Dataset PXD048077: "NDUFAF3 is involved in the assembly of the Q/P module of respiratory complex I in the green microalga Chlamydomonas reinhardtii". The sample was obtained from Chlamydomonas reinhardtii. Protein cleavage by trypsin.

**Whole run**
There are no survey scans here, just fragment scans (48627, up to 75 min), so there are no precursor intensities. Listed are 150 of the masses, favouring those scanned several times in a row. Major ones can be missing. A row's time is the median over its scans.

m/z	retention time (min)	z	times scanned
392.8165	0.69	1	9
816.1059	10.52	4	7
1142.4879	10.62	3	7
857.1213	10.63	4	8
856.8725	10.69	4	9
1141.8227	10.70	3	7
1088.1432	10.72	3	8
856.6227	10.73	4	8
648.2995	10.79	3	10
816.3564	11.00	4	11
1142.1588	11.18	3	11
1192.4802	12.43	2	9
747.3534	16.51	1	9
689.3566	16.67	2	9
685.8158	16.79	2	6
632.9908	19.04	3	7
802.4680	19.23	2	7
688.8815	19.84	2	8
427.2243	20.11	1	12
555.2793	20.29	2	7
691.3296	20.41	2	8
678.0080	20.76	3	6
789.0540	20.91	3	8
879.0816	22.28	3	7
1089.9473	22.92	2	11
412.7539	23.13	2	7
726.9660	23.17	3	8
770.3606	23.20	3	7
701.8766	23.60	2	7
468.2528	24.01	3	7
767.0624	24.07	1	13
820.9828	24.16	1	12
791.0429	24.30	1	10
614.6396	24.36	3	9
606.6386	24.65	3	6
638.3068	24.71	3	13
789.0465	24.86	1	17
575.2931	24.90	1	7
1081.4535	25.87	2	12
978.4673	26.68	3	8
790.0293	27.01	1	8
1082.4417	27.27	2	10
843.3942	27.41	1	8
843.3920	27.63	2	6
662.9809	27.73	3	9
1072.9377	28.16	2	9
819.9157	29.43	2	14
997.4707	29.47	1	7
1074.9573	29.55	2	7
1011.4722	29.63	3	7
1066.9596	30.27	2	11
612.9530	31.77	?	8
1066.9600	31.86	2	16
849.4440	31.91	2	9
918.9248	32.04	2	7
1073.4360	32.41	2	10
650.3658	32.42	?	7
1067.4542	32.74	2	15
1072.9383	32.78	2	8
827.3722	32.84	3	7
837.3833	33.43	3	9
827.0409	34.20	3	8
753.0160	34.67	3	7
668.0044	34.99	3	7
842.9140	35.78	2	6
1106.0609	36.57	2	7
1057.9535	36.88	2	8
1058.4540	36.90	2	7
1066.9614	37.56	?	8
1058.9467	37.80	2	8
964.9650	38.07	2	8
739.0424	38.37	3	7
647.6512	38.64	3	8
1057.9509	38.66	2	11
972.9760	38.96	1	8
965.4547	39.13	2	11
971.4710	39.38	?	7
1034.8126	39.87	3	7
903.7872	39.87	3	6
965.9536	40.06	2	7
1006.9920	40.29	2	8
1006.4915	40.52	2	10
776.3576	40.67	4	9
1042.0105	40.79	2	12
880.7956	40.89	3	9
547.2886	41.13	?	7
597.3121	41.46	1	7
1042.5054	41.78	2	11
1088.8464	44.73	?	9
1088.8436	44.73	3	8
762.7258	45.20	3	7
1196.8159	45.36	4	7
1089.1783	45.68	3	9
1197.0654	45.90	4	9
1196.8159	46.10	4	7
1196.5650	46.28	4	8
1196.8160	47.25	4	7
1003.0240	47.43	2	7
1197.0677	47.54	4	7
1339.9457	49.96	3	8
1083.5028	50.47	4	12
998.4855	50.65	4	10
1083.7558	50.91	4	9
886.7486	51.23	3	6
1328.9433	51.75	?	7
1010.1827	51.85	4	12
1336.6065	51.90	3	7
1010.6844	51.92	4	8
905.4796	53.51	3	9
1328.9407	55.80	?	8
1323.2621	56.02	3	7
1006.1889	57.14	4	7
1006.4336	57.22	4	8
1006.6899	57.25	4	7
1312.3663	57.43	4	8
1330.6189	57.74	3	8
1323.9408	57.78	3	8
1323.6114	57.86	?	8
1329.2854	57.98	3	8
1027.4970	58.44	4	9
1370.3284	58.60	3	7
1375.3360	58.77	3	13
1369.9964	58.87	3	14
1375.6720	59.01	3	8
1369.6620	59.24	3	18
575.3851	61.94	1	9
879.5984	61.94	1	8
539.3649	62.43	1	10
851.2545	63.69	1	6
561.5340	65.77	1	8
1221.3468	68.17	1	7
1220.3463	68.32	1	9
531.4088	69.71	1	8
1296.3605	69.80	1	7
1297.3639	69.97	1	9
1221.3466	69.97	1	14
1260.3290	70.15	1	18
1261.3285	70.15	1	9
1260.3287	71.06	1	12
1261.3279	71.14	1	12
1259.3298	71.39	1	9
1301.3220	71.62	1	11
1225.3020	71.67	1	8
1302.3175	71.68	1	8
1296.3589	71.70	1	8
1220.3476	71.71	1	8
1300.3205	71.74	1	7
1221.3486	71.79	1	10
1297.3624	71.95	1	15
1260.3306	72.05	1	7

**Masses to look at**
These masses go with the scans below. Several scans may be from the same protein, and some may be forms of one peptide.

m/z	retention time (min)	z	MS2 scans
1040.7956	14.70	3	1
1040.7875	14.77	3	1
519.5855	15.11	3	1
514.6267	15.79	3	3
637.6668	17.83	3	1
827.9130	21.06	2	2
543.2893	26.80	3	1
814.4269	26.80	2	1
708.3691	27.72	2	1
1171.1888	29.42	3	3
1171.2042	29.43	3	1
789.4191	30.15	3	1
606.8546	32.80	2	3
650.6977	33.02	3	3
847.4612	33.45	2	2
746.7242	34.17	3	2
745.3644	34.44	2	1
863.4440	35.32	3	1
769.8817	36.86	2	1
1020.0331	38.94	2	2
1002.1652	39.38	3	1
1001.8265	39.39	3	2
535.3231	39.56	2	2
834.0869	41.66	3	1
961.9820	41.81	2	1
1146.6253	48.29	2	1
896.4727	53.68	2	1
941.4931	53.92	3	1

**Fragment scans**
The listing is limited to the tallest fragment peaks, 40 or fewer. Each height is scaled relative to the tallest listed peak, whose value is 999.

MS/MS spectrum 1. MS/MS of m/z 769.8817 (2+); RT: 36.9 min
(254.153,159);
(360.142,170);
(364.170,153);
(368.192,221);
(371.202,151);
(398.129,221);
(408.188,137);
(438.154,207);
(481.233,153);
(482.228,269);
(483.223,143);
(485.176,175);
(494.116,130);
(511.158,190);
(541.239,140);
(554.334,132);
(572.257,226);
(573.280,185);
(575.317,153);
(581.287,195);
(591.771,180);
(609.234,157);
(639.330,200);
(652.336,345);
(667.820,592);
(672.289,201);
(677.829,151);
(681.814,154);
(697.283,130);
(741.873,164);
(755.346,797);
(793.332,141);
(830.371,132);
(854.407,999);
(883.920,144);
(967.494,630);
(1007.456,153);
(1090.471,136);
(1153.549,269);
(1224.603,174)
ID: SVQAGELVCFDSGVK (confidence 0.90)
What each peak is:
y6 652.336
y7 755.346
y8 854.407
y9 967.494
y11 1153.549
y12 1224.603
b6 572.257
y13-H2O++ 667.820
b4-H2O 368.192

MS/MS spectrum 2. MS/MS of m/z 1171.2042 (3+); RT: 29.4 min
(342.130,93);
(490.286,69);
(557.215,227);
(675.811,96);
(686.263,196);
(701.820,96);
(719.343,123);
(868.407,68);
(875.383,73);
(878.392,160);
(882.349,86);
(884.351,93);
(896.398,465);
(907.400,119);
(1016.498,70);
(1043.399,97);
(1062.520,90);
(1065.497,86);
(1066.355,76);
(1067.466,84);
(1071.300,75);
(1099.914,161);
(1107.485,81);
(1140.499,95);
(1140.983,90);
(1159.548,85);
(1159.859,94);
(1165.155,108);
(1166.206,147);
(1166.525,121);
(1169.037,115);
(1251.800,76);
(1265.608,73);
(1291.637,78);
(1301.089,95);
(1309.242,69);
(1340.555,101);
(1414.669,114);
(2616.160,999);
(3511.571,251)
ID: QSPEDEPLPAGLGSSSSSSSSSSSSGGN(deam)GGGISSTGVGR (confidence 0.50) or other (confidence 0.50)
What each peak is:
y12 1062.520
y16++ 675.811
y17++ 719.343
y25++ 1067.466
y31 2616.160
b5 557.215
b6 686.263
b8 896.398
b13 1291.637
y14-NH3 1159.548
b8-H2O 878.392
a8 868.407
prec 3511.571
internal-PED 342.130

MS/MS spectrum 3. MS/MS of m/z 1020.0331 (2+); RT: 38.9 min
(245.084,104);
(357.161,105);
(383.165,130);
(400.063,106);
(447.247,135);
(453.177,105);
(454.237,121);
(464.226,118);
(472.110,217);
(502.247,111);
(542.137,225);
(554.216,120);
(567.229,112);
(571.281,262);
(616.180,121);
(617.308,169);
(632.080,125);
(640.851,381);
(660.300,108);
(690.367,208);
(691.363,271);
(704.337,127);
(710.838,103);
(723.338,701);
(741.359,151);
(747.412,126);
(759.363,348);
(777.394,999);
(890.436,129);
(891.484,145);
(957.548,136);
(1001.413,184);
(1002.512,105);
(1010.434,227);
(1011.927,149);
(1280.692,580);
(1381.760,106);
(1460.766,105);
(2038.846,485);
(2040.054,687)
ID: GGGGAVTASTPPEPLPAAVDFK (confidence 0.90)
What each peak is:
y7 747.412
y9 957.548
y12 1280.692
y12++ 640.851
y13 1381.760
y13++ 691.363
b8 571.281
b10 759.363
b17 1460.766
b10-H2O 741.359

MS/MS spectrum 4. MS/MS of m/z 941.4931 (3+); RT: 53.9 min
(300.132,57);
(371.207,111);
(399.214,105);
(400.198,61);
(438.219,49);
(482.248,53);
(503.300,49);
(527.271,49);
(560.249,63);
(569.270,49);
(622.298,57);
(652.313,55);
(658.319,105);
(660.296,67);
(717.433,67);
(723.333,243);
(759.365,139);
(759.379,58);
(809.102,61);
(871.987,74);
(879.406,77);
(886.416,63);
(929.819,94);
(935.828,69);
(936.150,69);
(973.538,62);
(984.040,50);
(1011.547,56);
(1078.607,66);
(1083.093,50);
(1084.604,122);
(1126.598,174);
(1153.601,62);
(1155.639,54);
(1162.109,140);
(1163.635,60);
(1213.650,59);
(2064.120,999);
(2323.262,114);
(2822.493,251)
ID: GGGGAVTASTPPEPLPAAVDFKDLASALGR (confidence 0.60) or other (confidence 0.40)
What each peak is:
y5 503.300
y19++ 984.040
y20 2064.120
y21++ 1083.093
y22++ 1126.598
y23 2323.262
y23++ 1162.109
b5 300.132
b9 658.319
b10 759.365
y23-NH3++ 1153.601
b7-H2O 482.248
prec-NH3+++ 935.828
prec 2822.493

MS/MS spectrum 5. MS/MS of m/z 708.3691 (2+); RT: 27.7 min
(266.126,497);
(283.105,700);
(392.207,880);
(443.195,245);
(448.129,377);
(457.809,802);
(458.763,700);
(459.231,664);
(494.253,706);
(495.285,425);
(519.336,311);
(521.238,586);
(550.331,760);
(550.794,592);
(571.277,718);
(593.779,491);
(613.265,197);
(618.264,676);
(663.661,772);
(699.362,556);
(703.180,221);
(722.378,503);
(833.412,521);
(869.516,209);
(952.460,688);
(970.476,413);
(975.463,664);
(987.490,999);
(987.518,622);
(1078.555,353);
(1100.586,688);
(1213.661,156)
ID: DSLIHQGDLVYR (confidence 0.99)
What each peak is:
y4 550.331
y6 722.378
y8 987.490
y8++ 494.253
y9 1100.586
y9++ 550.794
y10 1213.661
b10 1078.555
y7-NH3 833.412
y8-NH3 970.476
prec-H2O++ 699.362

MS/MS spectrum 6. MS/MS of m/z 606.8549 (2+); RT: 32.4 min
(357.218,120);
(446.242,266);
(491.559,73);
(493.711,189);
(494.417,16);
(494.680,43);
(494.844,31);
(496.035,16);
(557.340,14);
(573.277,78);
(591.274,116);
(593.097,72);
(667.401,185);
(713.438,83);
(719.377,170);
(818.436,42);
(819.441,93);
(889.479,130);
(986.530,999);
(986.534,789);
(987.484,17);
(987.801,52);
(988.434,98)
ID: LIPAVKEWEK (confidence 0.99)
What each peak is:
y4 591.274
y5 719.377
y6 818.436
y7 889.479
y8 986.530
y4-H2O 573.277

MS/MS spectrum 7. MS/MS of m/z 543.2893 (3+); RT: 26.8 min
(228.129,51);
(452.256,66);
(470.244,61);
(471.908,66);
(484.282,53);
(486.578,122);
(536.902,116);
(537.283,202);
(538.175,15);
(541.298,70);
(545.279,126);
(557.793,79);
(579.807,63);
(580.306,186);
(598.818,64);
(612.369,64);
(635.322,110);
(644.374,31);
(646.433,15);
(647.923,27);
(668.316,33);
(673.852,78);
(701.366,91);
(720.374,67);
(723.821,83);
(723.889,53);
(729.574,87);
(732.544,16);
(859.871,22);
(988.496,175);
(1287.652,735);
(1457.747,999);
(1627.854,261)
ID: GLGLEAVGVNTDNRGR (confidence 0.90)
What each peak is:
y9 988.496
y11++ 579.807
y12 1287.652
y14 1457.747
b6 541.298
y12-H2O++ 635.322
y14-H2O++ 720.374
b5-H2O 452.256
prec-H2O+++ 537.283
prec 1627.854

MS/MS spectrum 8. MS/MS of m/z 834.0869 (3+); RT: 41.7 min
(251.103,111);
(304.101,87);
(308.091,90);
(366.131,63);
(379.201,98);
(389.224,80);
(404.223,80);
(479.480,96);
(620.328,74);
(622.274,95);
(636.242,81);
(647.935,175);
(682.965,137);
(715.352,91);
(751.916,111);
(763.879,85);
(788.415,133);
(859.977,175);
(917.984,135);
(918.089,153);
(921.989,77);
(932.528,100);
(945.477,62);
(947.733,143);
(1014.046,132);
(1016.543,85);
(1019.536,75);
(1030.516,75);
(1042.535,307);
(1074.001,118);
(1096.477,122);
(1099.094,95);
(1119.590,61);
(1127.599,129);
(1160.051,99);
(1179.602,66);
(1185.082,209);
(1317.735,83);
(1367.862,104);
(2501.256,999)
ID: MDGLSYDFAAVQAQKDGVVSGLTK (confidence 0.60) or other (confidence 0.40)
What each peak is:
y17++ 859.977
y20++ 1042.535
y21++ 1099.094
y22++ 1127.599
y23++ 1185.082
b3 304.101

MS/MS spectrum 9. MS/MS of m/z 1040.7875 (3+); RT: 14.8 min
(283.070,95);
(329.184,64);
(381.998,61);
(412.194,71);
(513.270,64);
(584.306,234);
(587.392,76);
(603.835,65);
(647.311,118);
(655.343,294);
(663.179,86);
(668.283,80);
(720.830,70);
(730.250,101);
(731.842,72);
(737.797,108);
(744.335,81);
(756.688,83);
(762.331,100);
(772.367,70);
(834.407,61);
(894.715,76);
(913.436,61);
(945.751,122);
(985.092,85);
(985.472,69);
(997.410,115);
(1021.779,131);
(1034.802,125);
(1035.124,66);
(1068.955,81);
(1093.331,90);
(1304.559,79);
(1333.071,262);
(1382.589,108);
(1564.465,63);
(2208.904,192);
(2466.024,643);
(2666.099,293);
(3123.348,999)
ID: GLDAVGAAGGGSAGSGSDREGGGASGQGDDGTEAGGR (confidence 0.90)
What each peak is:
y7 647.311
y8 762.331
y24++ 1068.955
y29 2466.024
y31++ 1304.559
y32++ 1333.071
y33++ 1382.589
y34+++ 945.751
y36+++ 1021.779
b6 513.270
b7 584.306
b8 655.343
b12 913.436
b19++ 772.367
y8-H2O 744.335
prec-H2O+++ 1034.802
prec-NH3+++ 1035.124

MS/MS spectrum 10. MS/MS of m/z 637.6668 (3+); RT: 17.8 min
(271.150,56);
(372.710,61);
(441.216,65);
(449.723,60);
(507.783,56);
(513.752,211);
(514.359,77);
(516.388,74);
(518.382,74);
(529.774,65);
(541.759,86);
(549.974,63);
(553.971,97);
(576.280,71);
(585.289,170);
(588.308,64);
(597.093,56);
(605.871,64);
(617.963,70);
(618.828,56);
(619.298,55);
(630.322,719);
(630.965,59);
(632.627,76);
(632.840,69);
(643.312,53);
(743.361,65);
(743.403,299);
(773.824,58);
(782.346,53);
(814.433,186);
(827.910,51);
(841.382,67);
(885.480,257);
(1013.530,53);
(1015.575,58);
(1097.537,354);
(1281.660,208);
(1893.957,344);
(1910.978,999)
ID: QKQGGGDAGVQAALPQETR (confidence 0.90)
What each peak is:
y5 630.322
y6 743.403
y7 814.433
y8 885.480
y9 1013.530
y17++ 827.910
b10++ 449.723
b11++ 513.752
b12 1097.537
b14 1281.660
b9-NH3 782.346
b10-NH3++ 441.216
b13-NH3++ 576.280
prec 1910.978

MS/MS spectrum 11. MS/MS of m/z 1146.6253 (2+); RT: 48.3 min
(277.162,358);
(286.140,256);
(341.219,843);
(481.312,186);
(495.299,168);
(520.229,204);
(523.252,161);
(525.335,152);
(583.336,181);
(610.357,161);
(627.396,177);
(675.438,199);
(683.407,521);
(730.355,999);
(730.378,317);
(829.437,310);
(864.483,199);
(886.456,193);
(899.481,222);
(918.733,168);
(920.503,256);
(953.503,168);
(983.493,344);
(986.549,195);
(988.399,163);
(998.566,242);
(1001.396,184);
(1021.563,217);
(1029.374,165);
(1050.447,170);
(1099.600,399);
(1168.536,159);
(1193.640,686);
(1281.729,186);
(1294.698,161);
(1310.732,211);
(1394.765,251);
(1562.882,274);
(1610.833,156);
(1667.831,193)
ID: NILLATGSEVTPLPGVPIDEEK (confidence 0.99)
What each peak is:
y4 520.229
y6 730.355
y7 829.437
y8 886.456
y9 983.493
y11 1193.640
y12 1294.698
b3 341.219
b5 525.335
b7 683.407
b9 899.481
b10 998.566
b11 1099.600
b16 1562.882

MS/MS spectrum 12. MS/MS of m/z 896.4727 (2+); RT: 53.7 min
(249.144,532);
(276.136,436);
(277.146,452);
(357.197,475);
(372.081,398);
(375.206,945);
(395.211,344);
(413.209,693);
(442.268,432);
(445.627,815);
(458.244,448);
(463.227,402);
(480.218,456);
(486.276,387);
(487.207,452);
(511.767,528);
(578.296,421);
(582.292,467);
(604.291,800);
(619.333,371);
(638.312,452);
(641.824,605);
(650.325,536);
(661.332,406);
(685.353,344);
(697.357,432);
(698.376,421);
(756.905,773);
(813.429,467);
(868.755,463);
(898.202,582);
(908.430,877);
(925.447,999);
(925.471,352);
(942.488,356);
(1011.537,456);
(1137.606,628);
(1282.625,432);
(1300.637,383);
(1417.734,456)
ID: QFVPMPIEQQTIVVY (confidence 0.60) or other (confidence 0.40)
What each peak is:
y12 1417.734
b2 276.136
b3 375.206
b7 813.429
b8 942.488
b3-H2O 357.197
b8-NH3 925.447
b11-NH3 1282.625
internal-QTIV 442.268
internal-PIEQQT 697.357

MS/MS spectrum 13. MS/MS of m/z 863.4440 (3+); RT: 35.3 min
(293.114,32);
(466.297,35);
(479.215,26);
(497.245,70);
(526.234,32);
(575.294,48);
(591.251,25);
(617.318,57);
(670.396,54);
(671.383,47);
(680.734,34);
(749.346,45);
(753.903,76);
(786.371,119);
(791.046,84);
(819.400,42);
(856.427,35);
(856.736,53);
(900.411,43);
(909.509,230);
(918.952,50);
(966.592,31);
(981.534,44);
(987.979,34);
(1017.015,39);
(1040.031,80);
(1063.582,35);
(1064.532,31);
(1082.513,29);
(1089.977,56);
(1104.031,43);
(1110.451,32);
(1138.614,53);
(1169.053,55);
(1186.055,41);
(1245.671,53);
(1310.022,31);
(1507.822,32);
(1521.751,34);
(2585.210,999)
ID: QAQSAASAAPGAAPAEAATGPAALLPDGR (confidence 0.60) or other (confidence 0.40)
What each peak is:
y6 670.396
y9 909.509
y12 1138.614
y16++ 753.903
b9 786.371
b13 1082.513
b18 1521.751
b13-H2O 1064.532
internal-PAALL 466.297

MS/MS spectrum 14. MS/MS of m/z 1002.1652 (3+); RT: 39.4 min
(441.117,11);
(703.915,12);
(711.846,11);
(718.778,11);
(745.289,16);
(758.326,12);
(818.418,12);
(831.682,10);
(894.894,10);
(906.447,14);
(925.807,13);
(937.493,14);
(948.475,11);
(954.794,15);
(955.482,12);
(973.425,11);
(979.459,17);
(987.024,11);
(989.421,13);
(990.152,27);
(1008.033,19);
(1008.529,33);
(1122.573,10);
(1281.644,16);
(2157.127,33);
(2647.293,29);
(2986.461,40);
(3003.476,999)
ID: AAAGSSGGSGGSAAAAAADPDAFNFVQVGRPIR at M+1 (confidence 0.50) or other (confidence 0.50)
What each peak is:
y19++ 1008.033
y21 2157.127
y22++ 1122.573
b14 989.421
prec 3003.476
y19++ isotope 1008.529

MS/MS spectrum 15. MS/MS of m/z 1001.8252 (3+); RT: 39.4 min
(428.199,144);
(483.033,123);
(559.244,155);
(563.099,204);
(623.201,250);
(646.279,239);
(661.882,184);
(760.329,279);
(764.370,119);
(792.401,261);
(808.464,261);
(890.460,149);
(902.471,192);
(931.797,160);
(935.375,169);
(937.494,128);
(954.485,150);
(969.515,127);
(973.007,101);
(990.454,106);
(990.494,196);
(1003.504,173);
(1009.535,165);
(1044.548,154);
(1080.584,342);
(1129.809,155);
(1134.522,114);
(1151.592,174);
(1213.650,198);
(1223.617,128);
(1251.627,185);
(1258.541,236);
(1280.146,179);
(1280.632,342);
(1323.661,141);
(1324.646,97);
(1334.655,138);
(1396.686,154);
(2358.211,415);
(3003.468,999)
ID: AAAGSSGGSGGSAAAAAADPDAFNFVQVGRPIR (confidence 0.60) or other (confidence 0.40)
What each peak is:
y24 2358.211
y26++ 1251.627
y27++ 1280.146
y28++ 1323.661
b8 559.244
b9 646.279
b11 760.329
y7-NH3 808.464
prec 3003.468

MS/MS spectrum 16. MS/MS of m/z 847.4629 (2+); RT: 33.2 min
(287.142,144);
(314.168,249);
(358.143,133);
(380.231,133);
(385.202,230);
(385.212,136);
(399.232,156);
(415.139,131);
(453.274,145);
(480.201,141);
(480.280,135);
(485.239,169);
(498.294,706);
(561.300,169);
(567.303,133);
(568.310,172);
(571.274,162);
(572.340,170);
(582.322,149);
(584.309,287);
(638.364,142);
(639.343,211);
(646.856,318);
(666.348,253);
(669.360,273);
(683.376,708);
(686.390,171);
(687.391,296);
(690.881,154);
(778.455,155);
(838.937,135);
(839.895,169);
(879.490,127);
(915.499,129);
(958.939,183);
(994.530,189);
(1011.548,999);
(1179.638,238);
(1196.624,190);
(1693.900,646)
ID: VVDALGQPIDGKGPLTN (confidence 0.85) or other (confidence 0.15)
What each peak is:
y7 686.390
y10 1011.548
y12 1196.624
y14++ 690.881
b3 314.168
b4 385.212
b5 498.294
b7 683.376
y7-NH3 669.360
y10-NH3 994.530
y11-H2O++ 561.300
y13-NH3++ 646.856
b5-H2O 480.280
b7-NH3 666.348
prec-NH3++ 838.937
internal-PIDGKG 568.310

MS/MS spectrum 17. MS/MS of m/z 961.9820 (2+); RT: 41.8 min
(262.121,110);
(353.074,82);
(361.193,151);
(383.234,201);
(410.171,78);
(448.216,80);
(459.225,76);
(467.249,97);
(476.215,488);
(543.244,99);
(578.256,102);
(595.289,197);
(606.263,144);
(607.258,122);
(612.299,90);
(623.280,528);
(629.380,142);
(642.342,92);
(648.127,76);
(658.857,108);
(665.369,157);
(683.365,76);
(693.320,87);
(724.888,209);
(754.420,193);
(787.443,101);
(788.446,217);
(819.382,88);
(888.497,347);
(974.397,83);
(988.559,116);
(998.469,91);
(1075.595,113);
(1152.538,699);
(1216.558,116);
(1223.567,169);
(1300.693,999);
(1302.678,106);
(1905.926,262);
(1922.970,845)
ID: FNVDFPESVTSAQAAAIR (confidence 0.90)
What each peak is:
y6 629.380
y8 787.443
y9 888.497
y13 1300.693
b2 262.121
b3 361.193
b4 476.215
b5 623.280
b11 1223.567
y13-NH3++ 642.342
b5-NH3 606.263
a5 595.289
prec 1922.970
internal-VDFP 459.225

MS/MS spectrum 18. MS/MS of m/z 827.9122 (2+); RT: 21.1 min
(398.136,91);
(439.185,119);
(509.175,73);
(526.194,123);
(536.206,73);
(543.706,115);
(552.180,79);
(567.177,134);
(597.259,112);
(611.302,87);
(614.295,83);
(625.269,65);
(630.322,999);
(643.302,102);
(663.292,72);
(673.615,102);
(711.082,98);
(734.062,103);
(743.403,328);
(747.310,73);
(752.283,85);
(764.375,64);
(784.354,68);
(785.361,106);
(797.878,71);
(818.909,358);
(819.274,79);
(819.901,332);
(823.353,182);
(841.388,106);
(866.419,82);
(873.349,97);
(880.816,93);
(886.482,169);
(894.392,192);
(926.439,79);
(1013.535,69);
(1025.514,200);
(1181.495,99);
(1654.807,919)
Relative to scan 10, the neutral mass is about 256.17 Da lighter. Shared peaks include that scan's y5, y6 and y9. Moved by the same mass: scan 10's b12 to 841.388 (b10 here), b14 to 1025.514 (b12 here).
ID: QGGGDAGVQAALPQETR (confidence 0.90)
What each peak is:
y5 630.322
y6 743.403
y9 1013.535
b10 841.388
b12 1025.514
b5-NH3 398.136
b7-NH3 526.194
b8-NH3 625.269
b10-H2O 823.353
b11-H2O 894.392
prec-H2O++ 818.909

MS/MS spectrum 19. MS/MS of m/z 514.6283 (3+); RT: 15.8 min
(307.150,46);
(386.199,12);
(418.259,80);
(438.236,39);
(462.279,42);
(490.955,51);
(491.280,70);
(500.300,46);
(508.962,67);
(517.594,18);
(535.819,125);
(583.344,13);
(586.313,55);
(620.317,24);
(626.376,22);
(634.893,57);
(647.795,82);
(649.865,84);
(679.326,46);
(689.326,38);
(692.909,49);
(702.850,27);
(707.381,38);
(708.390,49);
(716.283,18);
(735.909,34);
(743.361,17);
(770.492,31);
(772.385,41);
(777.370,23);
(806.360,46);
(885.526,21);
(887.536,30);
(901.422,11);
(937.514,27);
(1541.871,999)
ID: ASDAKALDELRKPK (confidence 0.90)
What each peak is:
y6 770.492
y7 885.526
y11++ 634.893
y13++ 735.909
b8 772.385
b9 901.422
b12++ 649.865
y11-NH3++ 626.376
prec 1541.871

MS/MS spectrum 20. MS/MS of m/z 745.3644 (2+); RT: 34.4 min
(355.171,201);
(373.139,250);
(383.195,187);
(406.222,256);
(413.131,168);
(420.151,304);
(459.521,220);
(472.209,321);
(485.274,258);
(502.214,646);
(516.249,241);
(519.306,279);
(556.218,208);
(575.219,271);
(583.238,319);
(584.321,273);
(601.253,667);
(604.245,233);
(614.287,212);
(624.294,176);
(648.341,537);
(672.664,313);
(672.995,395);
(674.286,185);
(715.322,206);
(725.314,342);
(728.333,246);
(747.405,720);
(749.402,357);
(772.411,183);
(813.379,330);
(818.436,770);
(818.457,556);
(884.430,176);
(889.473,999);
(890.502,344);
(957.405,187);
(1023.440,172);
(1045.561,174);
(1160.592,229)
ID: AEEDGVAAVEIMAGK (confidence 0.99)
What each peak is:
y5 519.306
y6 648.341
y7 747.405
y8 818.436
y9 889.473
y11 1045.561
y12 1160.592
b6 601.253
b6-H2O 583.238
b8-H2O 725.314

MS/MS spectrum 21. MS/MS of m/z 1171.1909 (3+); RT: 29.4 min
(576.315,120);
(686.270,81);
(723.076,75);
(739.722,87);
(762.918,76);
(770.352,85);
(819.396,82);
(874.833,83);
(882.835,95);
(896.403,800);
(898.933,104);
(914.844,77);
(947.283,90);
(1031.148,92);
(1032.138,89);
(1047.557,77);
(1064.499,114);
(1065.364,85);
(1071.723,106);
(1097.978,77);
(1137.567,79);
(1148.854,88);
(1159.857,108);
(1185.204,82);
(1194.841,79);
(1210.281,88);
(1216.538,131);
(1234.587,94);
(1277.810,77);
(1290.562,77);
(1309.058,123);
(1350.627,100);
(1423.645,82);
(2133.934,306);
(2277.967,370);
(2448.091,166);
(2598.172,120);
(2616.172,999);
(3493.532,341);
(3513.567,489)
ID: QSPEDEPLPAGLGSSSSSSSSSSSSGGN(deam)GGGISSTGVGR (confidence 0.55) or other (confidence 0.45)
What each peak is:
y6 576.315
y16 1350.627
y25 2133.934
y27 2277.967
y29 2448.091
y31 2616.172
b6 686.270
b8 896.403
b10 1064.499
b12 1234.587
y31-H2O 2598.172

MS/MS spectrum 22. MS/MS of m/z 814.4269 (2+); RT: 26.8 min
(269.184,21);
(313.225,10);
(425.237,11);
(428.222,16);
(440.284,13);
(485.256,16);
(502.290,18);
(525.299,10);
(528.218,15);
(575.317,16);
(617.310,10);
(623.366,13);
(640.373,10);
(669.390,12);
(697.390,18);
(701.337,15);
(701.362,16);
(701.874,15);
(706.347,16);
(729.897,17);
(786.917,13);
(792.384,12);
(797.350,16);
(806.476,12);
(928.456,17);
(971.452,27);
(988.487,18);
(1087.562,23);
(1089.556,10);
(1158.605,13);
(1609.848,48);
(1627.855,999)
ID: GLGLEAVGVNTDNRGR (confidence 0.90)
What each peak is:
y4 502.290
y5 617.310
y9 988.487
y10 1087.562
y11 1158.605
b7 640.373
b8 697.390
y4-NH3 485.256
y6-NH3 701.337
y9-NH3 971.452
a8 669.390
prec 1627.855

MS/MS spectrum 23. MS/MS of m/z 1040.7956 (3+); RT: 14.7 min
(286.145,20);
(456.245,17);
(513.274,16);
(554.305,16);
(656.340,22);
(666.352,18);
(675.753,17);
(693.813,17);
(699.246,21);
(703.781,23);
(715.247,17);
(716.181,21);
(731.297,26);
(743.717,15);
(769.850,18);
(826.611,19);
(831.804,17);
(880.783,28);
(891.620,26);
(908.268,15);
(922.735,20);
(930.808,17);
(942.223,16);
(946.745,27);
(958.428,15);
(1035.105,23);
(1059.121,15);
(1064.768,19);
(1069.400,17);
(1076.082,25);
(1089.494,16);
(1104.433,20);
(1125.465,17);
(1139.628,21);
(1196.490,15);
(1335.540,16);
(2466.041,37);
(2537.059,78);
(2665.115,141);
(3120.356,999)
ID: GLDAVGAAGGGSAGSGSDREGGGASGQGDDGTEAGGR (confidence 0.60) or other (confidence 0.40)
What each peak is:
y29 2466.041
y30 2537.059
y32 2665.115
b3 286.145
b5 456.245
b6 513.274
y28-NH3++ 1196.490
prec-NH3+++ 1035.105
prec 3120.356

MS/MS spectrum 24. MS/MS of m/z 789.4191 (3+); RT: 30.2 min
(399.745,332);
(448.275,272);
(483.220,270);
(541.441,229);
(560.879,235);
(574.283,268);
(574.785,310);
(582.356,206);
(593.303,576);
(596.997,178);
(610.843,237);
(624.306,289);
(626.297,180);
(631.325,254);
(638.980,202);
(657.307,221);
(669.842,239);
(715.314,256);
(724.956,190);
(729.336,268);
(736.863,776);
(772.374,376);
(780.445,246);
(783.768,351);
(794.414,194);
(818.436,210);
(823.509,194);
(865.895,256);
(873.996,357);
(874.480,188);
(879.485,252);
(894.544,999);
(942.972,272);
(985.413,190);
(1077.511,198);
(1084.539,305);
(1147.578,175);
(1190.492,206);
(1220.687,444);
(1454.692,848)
ID: KASPVVQLAPQTPEQQAAFAER (confidence 0.90)
What each peak is:
y5 593.303
y11++ 624.306
y13++ 736.863
y14++ 772.374
b6 582.356
b8 823.509
b9 894.544
b12 1220.687
b12++ 610.843
y13-H2O 1454.692
internal-PEQQ 483.220

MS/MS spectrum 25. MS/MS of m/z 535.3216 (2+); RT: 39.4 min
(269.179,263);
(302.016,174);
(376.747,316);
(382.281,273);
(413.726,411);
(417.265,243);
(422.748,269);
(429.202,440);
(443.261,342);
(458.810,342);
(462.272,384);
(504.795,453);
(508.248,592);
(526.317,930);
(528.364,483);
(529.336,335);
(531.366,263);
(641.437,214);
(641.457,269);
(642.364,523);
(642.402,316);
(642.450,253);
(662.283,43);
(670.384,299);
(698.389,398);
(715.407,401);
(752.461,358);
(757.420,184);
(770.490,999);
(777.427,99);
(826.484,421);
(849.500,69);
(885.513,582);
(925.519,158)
ID: ALDELRKPK (confidence 0.99)
What each peak is:
y4 528.364
y5 641.437
y6 770.490
y7 885.513
y7++ 443.261
b4 429.202
b6 698.389
b7 826.484
b8++ 462.272
y6-H2O++ 376.747
prec-H2O++ 526.317

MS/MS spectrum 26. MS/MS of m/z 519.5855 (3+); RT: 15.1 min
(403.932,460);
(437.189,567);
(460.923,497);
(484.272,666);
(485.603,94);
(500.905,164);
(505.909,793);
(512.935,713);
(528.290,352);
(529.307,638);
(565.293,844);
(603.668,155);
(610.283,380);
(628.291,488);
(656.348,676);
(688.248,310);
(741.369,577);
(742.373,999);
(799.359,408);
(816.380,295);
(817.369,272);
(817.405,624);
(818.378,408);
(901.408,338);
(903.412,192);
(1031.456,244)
ID: QHNTFIC(cam)QPQQR (confidence 0.90)
What each peak is:
y4 528.290
y5 656.348
y6 816.380
b5 628.291
b6 741.369
b7 901.408
y6-NH3 799.359

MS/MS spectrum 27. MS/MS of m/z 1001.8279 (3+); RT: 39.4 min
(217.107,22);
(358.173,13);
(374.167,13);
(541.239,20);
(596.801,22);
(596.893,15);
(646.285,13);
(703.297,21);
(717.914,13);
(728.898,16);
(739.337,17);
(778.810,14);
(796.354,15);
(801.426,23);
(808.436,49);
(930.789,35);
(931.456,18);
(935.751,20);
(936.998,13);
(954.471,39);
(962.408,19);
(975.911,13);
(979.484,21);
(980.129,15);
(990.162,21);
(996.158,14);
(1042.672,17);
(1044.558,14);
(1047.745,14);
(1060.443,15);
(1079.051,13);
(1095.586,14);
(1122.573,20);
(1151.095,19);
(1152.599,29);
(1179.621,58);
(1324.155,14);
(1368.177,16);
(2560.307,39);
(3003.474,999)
ID: AAAGSSGGSGGSAAAAAADPDAFNFVQVGRPIR (confidence 0.60) or other (confidence 0.40)
What each peak is:
y14++ 808.436
y17++ 936.998
y21++ 1079.051
y22++ 1122.573
y23++ 1151.095
y24++ 1179.621
y30+++ 930.789
y31+++ 954.471
b5 358.173
b9 646.285
b10 703.297
b8-H2O 541.239
prec-NH3+++ 996.158
prec 3003.474

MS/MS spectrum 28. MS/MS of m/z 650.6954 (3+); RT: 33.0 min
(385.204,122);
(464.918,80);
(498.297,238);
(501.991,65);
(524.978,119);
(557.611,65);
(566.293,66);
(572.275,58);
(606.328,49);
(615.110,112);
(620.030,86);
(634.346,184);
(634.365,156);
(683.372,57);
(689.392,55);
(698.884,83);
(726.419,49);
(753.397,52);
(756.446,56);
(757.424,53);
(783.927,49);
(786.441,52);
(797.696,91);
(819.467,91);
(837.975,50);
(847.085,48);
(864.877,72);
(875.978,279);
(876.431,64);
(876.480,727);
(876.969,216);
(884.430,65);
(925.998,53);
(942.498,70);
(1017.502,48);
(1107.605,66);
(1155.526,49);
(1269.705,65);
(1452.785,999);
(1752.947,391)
Compared with scan 16, this peptide measures about 256.15 Da heavier. The peaks in common include that scan's b4, b5 and b7. Shifted by that mass: that scan's y12 to 1452.785 (y14 here).
ID: VVDALGQPIDGKGPLTN(deam)VR (confidence 0.70) or other (confidence 0.30)
What each peak is:
y7 757.424
y12++ 634.346
y14 1452.785
y17++ 876.480
y18++ 925.998
b4 385.204
b5 498.297
b7 683.372

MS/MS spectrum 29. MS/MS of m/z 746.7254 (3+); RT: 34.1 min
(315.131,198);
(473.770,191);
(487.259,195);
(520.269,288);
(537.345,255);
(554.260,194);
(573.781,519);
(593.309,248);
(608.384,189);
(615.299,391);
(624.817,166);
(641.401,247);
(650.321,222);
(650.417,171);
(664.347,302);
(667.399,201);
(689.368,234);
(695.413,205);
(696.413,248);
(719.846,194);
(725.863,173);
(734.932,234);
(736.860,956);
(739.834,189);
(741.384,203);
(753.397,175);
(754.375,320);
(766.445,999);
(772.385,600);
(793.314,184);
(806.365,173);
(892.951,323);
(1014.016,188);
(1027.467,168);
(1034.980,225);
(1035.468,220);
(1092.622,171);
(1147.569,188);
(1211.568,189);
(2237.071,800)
Relative to scan 24, the neutral mass is about 128.08 Da lighter. Shared peaks include that scan's y5, y13++ and y14++. Shifted by that mass: that scan's b8 to 695.413 (b7 here), b9 to 766.445 (b8 here), b12 to 1092.622 (b11 here).
ID: ASPVVQLAPQTPEQQAAFAER (confidence 0.90)
What each peak is:
y5 593.309
y6 664.347
y10++ 573.781
y13++ 736.860
y14++ 772.385
y16++ 892.951
b7 695.413
b8 766.445
b11 1092.622
y11-H2O++ 615.299
internal-PVVQL 537.345
internal-PEQQA 554.260
internal-PVVQLA 608.384

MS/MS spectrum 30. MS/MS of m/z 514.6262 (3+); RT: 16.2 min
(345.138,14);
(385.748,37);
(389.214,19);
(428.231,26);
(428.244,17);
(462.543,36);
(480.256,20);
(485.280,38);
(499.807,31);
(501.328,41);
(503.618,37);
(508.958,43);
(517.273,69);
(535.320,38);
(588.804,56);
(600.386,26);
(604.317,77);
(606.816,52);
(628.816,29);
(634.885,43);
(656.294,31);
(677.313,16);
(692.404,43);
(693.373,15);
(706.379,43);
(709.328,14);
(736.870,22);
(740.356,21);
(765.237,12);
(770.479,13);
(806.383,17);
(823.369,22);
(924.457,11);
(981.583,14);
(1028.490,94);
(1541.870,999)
ID: ASDAKALDELRKPK (confidence 0.90)
What each peak is:
y6 770.479
y6++ 385.748
y8++ 499.807
y9++ 535.320
y11++ 634.885
y12++ 692.404
b4 345.138
y8-NH3 981.583
prec-NH3+++ 508.958

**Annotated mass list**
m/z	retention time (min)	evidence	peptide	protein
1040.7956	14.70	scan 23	GLDAVGAAGGGSAGSGSDREGGGASGQGDDGTEAGGR (uncertain)	CRM domain-containing protein (A0A2K3CYB2), if the peptide is right
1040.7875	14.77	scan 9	GLDAVGAAGGGSAGSGSDREGGGASGQGDDGTEAGGR	CRM domain-containing protein (A0A2K3CYB2)
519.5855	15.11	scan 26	QHNTFIC(cam)QPQQR	HotDog ACOT-type domain-containing protein (A0A2K3E750)
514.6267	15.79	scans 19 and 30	ASDAKALDELRKPK	atpA
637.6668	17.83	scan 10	QKQGGGDAGVQAALPQETR	HotDog ACOT-type domain-containing protein (A0A2K3E750)
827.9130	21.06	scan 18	QGGGDAGVQAALPQETR	HotDog ACOT-type domain-containing protein (A0A2K3E750)
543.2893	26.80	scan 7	GLGLEAVGVNTDNRGR	Dihydrolipoyl dehydrogenase (A8J1T4)
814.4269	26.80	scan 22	GLGLEAVGVNTDNRGR	Dihydrolipoyl dehydrogenase (A8J1T4)
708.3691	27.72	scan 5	DSLIHQGDLVYR	atpA
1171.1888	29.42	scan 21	QSPEDEPLPAGLGSSSSSSSSSSSSGGN(deam)GGGISSTGVGR (uncertain)	CRM domain-containing protein (A0A2K3CYB2), if the peptide is right
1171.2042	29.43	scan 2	QSPEDEPLPAGLGSSSSSSSSSSSSGGN(deam)GGGISSTGVGR (uncertain)	CRM domain-containing protein (A0A2K3CYB2), if the peptide is right
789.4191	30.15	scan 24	KASPVVQLAPQTPEQQAAFAER	HotDog ACOT-type domain-containing protein (A0A2K3E750)
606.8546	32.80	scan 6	LIPAVKEWEK	atpA
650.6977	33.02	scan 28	VVDALGQPIDGKGPLTN(deam)VR (uncertain)	atpA, if the peptide is right
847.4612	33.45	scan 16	VVDALGQPIDGKGPLTN	atpA
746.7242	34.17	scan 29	ASPVVQLAPQTPEQQAAFAER	HotDog ACOT-type domain-containing protein (A0A2K3E750)
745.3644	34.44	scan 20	AEEDGVAAVEIMAGK	Dihydrolipoyl dehydrogenase (A8J1T4)
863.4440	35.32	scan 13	QAQSAASAAPGAAPAEAATGPAALLPDGR (uncertain)	HotDog ACOT-type domain-containing protein (A0A2K3E750), if the peptide is right
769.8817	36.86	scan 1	SVQAGELVCFDSGVK	atpA
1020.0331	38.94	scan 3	GGGGAVTASTPPEPLPAAVDFK	CRM domain-containing protein (A0A2K3CYB2)
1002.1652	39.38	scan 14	AAAGSSGGSGGSAAAAAADPDAFNFVQVGRPIR at M+1 (uncertain)	CRM domain-containing protein (A0A2K3CYB2), if the peptide is right
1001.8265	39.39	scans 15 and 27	AAAGSSGGSGGSAAAAAADPDAFNFVQVGRPIR (uncertain)	CRM domain-containing protein (A0A2K3CYB2), if the peptide is right
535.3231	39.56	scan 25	ALDELRKPK	atpA
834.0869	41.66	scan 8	MDGLSYDFAAVQAQKDGVVSGLTK (uncertain)	Dihydrolipoyl dehydrogenase (A8J1T4), if the peptide is right
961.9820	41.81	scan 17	FNVDFPESVTSAQAAAIR	DnaJ-like protein (A0A2K3CNY6)
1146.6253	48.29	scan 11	NILLATGSEVTPLPGVPIDEEK	Dihydrolipoyl dehydrogenase (A8J1T4)
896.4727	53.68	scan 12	QFVPMPIEQQTIVVY (uncertain)	atpA, if the peptide is right
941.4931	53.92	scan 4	GGGGAVTASTPPEPLPAAVDFKDLASALGR (uncertain)	CRM domain-containing protein (A0A2K3CYB2), if the peptide is right

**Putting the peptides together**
- Scans 1, 5, 6, 16, 19, 25 and 30: 6 peptides of ATP synthase subunit alpha (atpA, Q96550). These scans cover residues 46-59, 73-82, 109-123, 142-153 and 170-186 of its 569 residues. Scans 12 and 28 may belong here too.
- Scans 3 and 9: 2 peptides of CRM domain-containing protein (CHLRE_14g625901v5, A0A2K3CYB2). These scans cover residues 167-188 and 508-544 of its 588 residues. Scans 2, 4, 14, 15, 21, 23 and 27 may belong here too.
- Scans 7, 11, 20 and 22: 3 peptides of Dihydrolipoyl dehydrogenase (CHLRE_18g749847v5, A8J1T4). These scans cover residues 173-194, 314-329 and 359-373 of its 502 residues. Scan 8 may belong here too.
- Scans 10, 18, 24, 26 and 29: 5 peptides of HotDog ACOT-type domain-containing protein (CHLRE_01g037350v5, A0A2K3E750). These scans cover residues 293-314, 326-344 and 372-383 of its 521 residues. Scan 13 may belong here too.